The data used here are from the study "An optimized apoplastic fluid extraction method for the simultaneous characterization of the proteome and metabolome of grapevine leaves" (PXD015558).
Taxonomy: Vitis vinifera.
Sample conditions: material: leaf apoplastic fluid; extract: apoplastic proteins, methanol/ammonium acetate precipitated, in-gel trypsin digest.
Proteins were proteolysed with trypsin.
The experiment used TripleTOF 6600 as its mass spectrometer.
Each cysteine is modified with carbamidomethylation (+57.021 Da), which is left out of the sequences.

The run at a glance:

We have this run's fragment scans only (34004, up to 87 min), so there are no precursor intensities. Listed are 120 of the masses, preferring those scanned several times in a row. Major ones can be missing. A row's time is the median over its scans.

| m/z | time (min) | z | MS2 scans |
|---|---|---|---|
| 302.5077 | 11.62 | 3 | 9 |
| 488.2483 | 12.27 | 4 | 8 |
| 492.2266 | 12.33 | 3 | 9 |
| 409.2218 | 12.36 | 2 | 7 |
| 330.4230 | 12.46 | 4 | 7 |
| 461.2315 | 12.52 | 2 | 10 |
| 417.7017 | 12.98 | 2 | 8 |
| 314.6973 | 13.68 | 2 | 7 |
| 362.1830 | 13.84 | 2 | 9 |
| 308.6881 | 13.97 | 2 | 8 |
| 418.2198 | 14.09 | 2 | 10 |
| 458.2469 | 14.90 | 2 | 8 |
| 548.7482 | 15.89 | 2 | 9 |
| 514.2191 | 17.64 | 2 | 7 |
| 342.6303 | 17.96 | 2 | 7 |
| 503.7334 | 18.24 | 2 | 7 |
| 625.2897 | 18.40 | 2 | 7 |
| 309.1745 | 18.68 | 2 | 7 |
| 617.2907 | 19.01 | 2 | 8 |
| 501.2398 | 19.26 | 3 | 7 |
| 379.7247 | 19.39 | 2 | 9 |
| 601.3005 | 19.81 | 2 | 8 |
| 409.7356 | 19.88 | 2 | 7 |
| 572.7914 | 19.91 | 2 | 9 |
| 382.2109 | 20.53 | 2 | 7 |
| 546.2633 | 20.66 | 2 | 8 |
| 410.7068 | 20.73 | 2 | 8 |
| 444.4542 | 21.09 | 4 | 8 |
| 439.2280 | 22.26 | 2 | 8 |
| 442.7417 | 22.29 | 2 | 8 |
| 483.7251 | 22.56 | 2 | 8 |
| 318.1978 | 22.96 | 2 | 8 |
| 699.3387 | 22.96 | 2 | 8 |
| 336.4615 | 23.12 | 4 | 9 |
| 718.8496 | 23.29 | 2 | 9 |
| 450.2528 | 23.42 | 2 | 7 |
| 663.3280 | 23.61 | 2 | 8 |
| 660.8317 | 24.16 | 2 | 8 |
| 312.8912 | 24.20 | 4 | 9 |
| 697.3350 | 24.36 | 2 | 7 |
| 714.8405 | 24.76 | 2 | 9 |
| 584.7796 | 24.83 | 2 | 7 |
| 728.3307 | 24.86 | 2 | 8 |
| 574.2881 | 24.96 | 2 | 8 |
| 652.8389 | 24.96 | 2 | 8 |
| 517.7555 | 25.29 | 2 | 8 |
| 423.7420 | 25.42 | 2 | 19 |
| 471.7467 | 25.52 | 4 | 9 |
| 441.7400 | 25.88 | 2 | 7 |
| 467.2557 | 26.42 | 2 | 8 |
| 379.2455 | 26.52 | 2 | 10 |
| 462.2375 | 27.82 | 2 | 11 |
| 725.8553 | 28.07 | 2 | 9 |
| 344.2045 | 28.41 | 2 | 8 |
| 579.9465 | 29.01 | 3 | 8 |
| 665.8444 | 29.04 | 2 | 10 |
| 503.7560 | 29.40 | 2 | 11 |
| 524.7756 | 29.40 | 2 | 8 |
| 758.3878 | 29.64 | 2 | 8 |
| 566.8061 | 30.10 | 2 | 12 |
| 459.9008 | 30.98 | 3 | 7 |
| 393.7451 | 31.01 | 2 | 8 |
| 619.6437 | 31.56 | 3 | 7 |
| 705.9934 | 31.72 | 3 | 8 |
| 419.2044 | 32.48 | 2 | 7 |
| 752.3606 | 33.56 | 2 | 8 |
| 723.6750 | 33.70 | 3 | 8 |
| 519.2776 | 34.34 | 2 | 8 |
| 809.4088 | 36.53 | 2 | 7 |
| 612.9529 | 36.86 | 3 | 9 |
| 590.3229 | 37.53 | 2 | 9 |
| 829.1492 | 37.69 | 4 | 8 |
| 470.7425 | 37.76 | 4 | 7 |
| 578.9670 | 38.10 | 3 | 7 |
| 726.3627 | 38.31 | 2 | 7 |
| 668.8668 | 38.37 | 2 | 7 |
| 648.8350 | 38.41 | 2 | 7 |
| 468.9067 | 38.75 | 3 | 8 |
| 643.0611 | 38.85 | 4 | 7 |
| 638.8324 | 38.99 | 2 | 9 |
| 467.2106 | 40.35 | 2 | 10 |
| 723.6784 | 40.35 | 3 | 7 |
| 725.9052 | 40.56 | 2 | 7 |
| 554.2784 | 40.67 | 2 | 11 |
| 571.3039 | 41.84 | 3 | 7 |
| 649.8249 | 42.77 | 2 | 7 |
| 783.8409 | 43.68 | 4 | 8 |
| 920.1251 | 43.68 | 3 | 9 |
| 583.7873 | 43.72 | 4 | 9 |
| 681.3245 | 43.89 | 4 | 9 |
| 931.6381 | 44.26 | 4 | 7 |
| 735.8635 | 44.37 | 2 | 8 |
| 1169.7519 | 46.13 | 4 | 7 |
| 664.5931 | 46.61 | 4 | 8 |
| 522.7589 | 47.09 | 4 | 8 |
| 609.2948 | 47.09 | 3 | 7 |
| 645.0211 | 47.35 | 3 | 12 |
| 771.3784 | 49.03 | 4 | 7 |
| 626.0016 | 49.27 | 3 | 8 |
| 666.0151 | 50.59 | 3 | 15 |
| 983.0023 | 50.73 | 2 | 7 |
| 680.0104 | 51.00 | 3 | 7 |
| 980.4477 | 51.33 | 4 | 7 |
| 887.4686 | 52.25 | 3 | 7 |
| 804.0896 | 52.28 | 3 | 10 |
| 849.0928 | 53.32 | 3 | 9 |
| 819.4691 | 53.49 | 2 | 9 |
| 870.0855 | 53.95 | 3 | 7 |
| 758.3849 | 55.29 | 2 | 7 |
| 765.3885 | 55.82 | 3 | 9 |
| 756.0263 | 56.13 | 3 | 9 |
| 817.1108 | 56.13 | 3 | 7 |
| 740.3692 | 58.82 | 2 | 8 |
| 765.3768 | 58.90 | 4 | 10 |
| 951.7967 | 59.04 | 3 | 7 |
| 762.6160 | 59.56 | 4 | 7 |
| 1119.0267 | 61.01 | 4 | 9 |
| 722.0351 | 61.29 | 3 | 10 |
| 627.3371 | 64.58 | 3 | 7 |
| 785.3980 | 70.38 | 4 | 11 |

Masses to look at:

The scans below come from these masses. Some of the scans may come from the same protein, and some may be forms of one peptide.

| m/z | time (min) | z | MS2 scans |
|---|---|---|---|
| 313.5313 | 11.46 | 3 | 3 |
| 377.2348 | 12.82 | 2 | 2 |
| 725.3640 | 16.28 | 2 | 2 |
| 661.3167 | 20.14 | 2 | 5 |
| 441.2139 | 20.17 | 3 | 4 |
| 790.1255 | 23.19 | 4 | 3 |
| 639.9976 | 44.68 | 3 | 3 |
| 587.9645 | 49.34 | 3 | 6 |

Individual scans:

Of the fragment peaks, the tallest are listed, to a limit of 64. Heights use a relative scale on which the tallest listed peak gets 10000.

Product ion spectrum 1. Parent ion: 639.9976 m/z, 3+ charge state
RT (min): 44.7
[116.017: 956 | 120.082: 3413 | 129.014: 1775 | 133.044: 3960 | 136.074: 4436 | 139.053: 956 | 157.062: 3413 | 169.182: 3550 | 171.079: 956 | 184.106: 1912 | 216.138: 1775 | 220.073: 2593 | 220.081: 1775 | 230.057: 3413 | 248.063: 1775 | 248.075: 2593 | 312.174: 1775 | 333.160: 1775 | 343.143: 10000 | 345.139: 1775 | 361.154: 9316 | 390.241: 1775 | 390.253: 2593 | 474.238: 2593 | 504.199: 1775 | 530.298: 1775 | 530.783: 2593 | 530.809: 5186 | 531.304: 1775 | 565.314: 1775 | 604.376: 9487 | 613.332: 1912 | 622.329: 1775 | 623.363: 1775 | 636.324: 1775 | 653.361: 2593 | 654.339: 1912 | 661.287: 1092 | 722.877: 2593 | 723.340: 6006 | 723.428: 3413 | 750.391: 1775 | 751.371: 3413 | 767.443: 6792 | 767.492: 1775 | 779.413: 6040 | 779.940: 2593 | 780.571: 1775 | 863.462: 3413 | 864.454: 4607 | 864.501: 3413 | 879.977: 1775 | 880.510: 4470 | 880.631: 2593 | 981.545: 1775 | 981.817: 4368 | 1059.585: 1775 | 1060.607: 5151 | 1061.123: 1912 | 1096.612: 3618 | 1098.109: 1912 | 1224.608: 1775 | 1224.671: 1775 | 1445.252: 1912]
Best candidate: CSIIGYQDTLYTLSKR
Est. probability: 0.99
Matched peaks: 390.241 (y3) | 604.376 (y5) | 767.443 (y6) | 880.510 (y7) | 981.545 (y8) | 1096.612 (y9) | 1224.671 (y10) | 722.877 (y12++) | 779.413 (y13++) | 248.075 (b2) | 361.154 (b3) | 474.238 (b4) | 750.391 (y6-NH3) | 230.057 (b2-H2O) | 343.143 (b3-H2O) | 863.462 (b15-H2O++) | 133.044 (a1) | 220.073 (a2) | 333.160 (a3) | 216.138 (internal-SK) | 345.139 (internal-QDT) | 136.074 (immonium Y)

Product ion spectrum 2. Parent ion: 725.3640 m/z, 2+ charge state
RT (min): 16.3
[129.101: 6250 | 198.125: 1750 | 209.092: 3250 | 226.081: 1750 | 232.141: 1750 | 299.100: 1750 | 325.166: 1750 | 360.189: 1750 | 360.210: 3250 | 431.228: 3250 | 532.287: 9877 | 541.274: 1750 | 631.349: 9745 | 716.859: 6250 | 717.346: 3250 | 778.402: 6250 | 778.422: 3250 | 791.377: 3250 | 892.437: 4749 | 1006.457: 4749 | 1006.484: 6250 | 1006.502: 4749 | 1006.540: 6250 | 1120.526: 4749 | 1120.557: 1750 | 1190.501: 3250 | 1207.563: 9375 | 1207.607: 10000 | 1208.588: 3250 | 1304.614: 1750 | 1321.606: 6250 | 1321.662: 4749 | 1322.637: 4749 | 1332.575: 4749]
Best candidate: KNSNNNFVTAQGR
Est. probability: 0.99
Matched peaks: 232.141 (y2) | 360.189 (y3) | 431.228 (y4) | 532.287 (y5) | 631.349 (y6) | 778.422 (y7) | 892.437 (y8) | 1006.502 (y9) | 1120.557 (y10) | 1207.563 (y11) | 1321.606 (y12) | 1190.501 (y11-NH3) | 1304.614 (y12-NH3) | 716.859 (prec-NH3++)

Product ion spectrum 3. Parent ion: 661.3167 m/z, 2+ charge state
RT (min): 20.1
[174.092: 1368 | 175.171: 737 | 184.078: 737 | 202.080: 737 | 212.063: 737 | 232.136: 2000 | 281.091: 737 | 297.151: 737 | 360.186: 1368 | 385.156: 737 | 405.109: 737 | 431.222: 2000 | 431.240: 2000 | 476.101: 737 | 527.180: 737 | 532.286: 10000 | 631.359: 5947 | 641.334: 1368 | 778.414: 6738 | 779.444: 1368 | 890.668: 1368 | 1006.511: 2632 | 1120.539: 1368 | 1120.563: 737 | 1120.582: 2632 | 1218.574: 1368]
Compared with scan 2, this peptide measures about 128.09 Da lighter. Shared peaks include scan 2's y2, y3, y5, y6, y7, y9 and y10.
Best candidate: NSNNNFVTAQGR
Est. probability: 0.99
Matched peaks: 232.136 (y2) | 360.186 (y3) | 431.240 (y4) | 532.286 (y5) | 631.359 (y6) | 778.414 (y7) | 1006.511 (y9) | 1120.539 (y10) | 202.080 (b2) | 184.078 (b2-H2O) | 527.180 (b5-NH3) | 174.092 (a2)

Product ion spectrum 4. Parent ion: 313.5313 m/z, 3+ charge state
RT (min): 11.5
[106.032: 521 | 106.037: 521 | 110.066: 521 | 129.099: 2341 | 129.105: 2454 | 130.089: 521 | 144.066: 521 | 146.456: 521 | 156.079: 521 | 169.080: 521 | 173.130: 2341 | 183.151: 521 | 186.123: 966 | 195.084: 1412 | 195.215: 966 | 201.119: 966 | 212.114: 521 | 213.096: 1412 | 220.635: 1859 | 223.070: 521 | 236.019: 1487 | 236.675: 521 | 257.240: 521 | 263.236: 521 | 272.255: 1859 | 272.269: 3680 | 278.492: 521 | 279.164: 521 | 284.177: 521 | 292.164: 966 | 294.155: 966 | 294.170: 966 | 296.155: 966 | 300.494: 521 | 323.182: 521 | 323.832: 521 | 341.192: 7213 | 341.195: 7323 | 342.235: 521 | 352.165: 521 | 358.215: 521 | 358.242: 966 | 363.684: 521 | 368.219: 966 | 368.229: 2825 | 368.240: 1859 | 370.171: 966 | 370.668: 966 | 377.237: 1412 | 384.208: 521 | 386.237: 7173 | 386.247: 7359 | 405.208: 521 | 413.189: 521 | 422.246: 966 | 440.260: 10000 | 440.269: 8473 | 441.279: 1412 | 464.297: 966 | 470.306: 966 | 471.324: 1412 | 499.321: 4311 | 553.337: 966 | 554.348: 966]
Best candidate: GKTVIVGHK
Est. probability: 0.99
Matched peaks: 341.192 (y3) | 440.260 (y4) | 220.635 (y4++) | 553.337 (y5) | 377.237 (y7++) | 441.279 (y8++) | 186.123 (b2) | 386.237 (b4) | 499.321 (b5) | 129.099 (y1-H2O) | 323.182 (y3-H2O) | 422.246 (y4-H2O) | 368.229 (b4-H2O) | 358.242 (a4) | 471.324 (a5) | 294.155 (internal-VGH)

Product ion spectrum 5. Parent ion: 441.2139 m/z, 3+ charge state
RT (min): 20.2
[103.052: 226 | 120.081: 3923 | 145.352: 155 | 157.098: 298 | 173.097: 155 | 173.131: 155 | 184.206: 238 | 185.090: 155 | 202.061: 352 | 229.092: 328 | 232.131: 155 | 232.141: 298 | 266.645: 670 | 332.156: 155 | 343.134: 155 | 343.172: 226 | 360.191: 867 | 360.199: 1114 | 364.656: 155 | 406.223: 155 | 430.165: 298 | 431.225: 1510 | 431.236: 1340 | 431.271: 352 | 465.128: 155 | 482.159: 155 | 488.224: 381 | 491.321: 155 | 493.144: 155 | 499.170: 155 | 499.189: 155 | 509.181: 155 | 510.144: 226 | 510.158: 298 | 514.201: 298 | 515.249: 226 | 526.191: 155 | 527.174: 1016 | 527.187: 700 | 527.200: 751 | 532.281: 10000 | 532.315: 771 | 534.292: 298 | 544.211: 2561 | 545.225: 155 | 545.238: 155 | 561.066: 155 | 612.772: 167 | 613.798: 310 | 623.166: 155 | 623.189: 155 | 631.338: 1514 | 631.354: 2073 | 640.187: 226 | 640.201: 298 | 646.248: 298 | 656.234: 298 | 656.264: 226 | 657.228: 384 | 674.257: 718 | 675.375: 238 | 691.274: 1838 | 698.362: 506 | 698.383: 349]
The same neutral mass as scan 3, in a different charge state and at about the same time. The peaks in common include that scan's y2, y4, y5 and y6.
Best candidate: NSNNNFVTAQGR
Est. probability: 0.99
Matched peaks: 232.141 (y2) | 360.199 (y3) | 431.236 (y4) | 532.281 (y5) | 266.645 (y5++) | 631.354 (y6) | 430.165 (b4) | 544.211 (b5) | 691.274 (b6) | 343.172 (y3-NH3) | 515.249 (y5-NH3) | 527.187 (b5-NH3) | 674.257 (b6-NH3) | 229.092 (internal-NN) | 343.134 (internal-NNN) | 120.081 (immonium F)

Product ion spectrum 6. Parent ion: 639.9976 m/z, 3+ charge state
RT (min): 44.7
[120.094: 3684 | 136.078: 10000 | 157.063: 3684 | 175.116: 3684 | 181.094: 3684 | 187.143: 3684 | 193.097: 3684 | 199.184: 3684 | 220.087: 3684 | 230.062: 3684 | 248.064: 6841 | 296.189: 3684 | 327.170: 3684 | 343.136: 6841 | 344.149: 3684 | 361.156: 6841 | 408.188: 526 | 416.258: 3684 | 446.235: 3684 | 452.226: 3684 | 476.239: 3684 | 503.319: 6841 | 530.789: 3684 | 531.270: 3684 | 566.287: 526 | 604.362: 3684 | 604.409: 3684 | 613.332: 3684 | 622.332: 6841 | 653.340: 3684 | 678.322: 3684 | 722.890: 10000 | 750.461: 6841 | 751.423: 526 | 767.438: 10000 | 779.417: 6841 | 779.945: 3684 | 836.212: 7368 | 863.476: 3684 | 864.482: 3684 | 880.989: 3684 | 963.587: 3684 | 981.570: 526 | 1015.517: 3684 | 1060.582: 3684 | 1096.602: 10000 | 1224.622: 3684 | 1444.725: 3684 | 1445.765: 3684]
Same precursor as scan 1 and at about the same time. Shared peaks include that scan's b3, y5, y6, y9, y12++ and y13++.
Best candidate: CSIIGYQDTLYTLSKR
Est. probability: 0.99
Matched peaks: 175.116 (y1) | 503.319 (y4) | 604.362 (y5) | 767.438 (y6) | 981.570 (y8) | 1096.602 (y9) | 1224.622 (y10) | 1444.725 (y12) | 722.890 (y12++) | 779.417 (y13++) | 248.064 (b2) | 361.156 (b3) | 531.270 (b5) | 863.476 (y7-NH3) | 963.587 (y8-H2O) | 230.062 (b2-H2O) | 343.136 (b3-H2O) | 136.078 (immonium Y) | 864.482 (y7-NH3 M+1)

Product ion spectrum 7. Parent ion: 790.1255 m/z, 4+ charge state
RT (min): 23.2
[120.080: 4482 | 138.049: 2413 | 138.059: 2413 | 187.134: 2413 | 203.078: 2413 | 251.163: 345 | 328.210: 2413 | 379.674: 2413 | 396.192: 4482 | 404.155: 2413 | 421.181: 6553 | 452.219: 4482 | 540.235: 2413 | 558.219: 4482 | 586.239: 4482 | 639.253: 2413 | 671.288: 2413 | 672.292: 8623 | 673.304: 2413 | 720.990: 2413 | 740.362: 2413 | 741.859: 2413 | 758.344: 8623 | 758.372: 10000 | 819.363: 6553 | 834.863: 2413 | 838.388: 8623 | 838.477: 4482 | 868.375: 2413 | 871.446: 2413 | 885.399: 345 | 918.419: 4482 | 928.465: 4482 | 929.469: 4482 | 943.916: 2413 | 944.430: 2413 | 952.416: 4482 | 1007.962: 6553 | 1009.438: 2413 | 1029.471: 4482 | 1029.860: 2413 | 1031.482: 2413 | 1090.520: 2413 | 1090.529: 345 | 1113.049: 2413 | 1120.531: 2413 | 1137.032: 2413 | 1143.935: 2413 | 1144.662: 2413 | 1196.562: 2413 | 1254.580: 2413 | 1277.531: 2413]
Best candidate: KNSNNNFVTAQGREDPNQNTGISIHNCK
Est. probability: 0.90
Matched peaks: 421.181 (y3) | 758.372 (y6) | 379.674 (y6++) | 871.446 (y7) | 928.465 (y8) | 1029.471 (y9) | 741.859 (y13++) | 1120.531 (y20++) | 672.292 (b6) | 819.363 (b7) | 918.419 (b8) | 1090.529 (b10) | 838.388 (b15++) | 943.916 (b17++) | 1007.962 (b18++) | 404.155 (y3-NH3) | 740.362 (y6-H2O) | 1254.580 (y11-NH3) | 540.235 (b5-H2O) | 452.219 (internal-SIHN) | 120.080 (immonium F) | 673.304 (b6 M+1) | 929.469 (y8 M+1) | 944.430 (b17++ M+1)

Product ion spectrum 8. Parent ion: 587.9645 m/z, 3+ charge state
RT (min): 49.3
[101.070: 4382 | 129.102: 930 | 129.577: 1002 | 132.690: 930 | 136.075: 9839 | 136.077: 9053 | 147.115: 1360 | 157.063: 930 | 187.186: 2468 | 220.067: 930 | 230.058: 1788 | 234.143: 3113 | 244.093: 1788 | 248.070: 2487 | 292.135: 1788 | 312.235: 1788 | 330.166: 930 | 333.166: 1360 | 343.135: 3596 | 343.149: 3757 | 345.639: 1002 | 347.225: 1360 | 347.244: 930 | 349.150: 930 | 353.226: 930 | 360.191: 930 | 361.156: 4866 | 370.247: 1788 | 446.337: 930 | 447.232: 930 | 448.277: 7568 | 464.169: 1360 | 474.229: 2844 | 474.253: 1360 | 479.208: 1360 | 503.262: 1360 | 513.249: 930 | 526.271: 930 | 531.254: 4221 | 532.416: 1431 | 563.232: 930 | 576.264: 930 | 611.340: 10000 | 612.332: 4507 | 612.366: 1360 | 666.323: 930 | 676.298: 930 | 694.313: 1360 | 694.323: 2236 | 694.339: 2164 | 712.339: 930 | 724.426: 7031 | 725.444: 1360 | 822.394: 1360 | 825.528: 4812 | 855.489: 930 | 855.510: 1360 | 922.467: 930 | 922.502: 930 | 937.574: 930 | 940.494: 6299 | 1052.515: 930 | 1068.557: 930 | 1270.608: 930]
Compared with scan 1, the neutral mass is about 156.10 Da lighter. The peaks in common include scan 1's b2, b3 and b4. Shifted by that mass: that scan's y3 to 234.143 (y2 here), y5 to 448.277 (y4 here), y6 to 611.340 (y5 here), y7 to 724.426 (y6 here), y9 to 940.494 (y8 here).
Best candidate: CSIIGYQDTLYTLSK
Est. probability: 0.99
Matched peaks: 147.115 (y1) | 234.143 (y2) | 347.225 (y3) | 448.277 (y4) | 611.340 (y5) | 724.426 (y6) | 940.494 (y8) | 1068.557 (y9) | 248.070 (b2) | 361.156 (b3) | 474.229 (b4) | 531.254 (b5) | 694.323 (b6) | 822.394 (b7) | 129.102 (y1-H2O) | 922.502 (y8-H2O) | 526.271 (y9-NH3++) | 1270.608 (y11-H2O) | 230.058 (b2-H2O) | 343.149 (b3-H2O) | 513.249 (b5-H2O) | 676.298 (b6-H2O) | 333.166 (a3) | 503.262 (a5) | 666.323 (a6) | 244.093 (internal-QD) | 292.135 (internal-YQ) | 330.166 (internal-DTL) | 349.150 (internal-GYQ) | 101.070 (immonium Q) | 136.075 (immonium Y)

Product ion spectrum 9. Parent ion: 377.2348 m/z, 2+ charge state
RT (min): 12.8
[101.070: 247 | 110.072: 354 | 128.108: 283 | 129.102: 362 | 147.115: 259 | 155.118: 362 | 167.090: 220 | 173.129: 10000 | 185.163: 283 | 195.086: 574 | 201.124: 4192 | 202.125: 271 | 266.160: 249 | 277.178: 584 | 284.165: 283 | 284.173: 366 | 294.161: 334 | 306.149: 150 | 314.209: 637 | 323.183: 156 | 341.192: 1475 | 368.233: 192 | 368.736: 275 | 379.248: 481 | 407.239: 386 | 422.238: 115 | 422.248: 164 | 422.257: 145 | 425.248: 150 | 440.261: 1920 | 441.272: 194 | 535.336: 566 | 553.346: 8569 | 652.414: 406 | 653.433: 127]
Compared with scan 4, this peptide measures about 185.12 Da lighter. Shared peaks include that scan's y3, y4 and y5. Shifted by that mass: that scan's b4 to 201.124 (b2 here), b5 to 314.209 (b3 here).
Best candidate: TVIVGHK
Est. probability: 0.99
Matched peaks: 147.115 (y1) | 284.173 (y2) | 341.192 (y3) | 440.261 (y4) | 553.346 (y5) | 277.178 (y5++) | 652.414 (y6) | 201.124 (b2) | 314.209 (b3) | 129.102 (y1-H2O) | 266.160 (y2-H2O) | 323.183 (y3-H2O) | 422.248 (y4-H2O) | 173.129 (a2) | 368.233 (prec-H2O++) | 167.090 (internal-GH-CO) | 195.086 (internal-GH) | 294.161 (internal-VGH) | 407.239 (internal-IVGH) | 110.072 (immonium H) | 202.125 (b2 M+1) | 441.272 (y4 M+1)

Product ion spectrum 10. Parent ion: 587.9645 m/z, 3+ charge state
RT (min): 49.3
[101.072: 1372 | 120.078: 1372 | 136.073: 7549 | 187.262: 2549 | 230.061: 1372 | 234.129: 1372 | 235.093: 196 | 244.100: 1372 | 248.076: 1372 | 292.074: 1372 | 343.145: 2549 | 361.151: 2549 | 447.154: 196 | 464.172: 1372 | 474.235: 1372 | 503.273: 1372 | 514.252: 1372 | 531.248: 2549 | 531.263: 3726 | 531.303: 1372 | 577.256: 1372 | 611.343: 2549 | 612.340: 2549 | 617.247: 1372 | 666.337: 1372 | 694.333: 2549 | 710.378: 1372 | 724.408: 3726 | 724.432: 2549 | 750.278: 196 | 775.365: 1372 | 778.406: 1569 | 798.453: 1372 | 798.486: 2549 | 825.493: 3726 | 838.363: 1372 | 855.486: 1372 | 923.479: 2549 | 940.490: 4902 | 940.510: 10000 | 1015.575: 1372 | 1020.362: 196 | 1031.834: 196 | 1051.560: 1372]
Same precursor as scan 8 and at about the same time. Shared peaks include that scan's b2, b3, b4, b5, b6, y5, y6 and y8.
Best candidate: CSIIGYQDTLYTLSK
Est. probability: 0.99
Matched peaks: 611.343 (y5) | 724.432 (y6) | 825.493 (y7) | 940.490 (y8) | 248.076 (b2) | 361.151 (b3) | 474.235 (b4) | 531.263 (b5) | 694.333 (b6) | 923.479 (y8-NH3) | 1051.560 (y9-NH3) | 230.061 (b2-H2O) | 343.145 (b3-H2O) | 503.273 (a5) | 666.337 (a6) | 101.072 (immonium Q) | 136.073 (immonium Y)

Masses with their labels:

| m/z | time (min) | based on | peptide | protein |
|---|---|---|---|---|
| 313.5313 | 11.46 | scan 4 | GKTVIVGHK | Pectinesterase (A0A438BTM2) |
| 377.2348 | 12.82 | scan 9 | TVIVGHK | Pectinesterase (A0A438BTM2) |
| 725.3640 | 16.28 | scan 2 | KNSNNNFVTAQGR | Pectinesterase (A0A438BTM2) |
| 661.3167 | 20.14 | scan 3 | NSNNNFVTAQGR | Pectinesterase (A0A438BTM2) |
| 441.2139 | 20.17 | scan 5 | NSNNNFVTAQGR | Pectinesterase (A0A438BTM2) |
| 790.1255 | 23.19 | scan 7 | KNSNNNFVTAQGREDPNQNTGISIHNCK | Pectinesterase (A0A438BTM2) |
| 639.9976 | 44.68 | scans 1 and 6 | CSIIGYQDTLYTLSKR | Pectinesterase (A0A438BTM2) |
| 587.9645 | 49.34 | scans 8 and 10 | CSIIGYQDTLYTLSK | Pectinesterase (A0A438BTM2) |

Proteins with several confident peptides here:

- Scans 1, 2, 3, 4, 5, 6, 7, 8, 9 and 10: 7 peptides of Pectinesterase (PME35_0, A0A438BTM2). These scans cover residues 309-317, 371-386 and 418-445 of its 490 residues.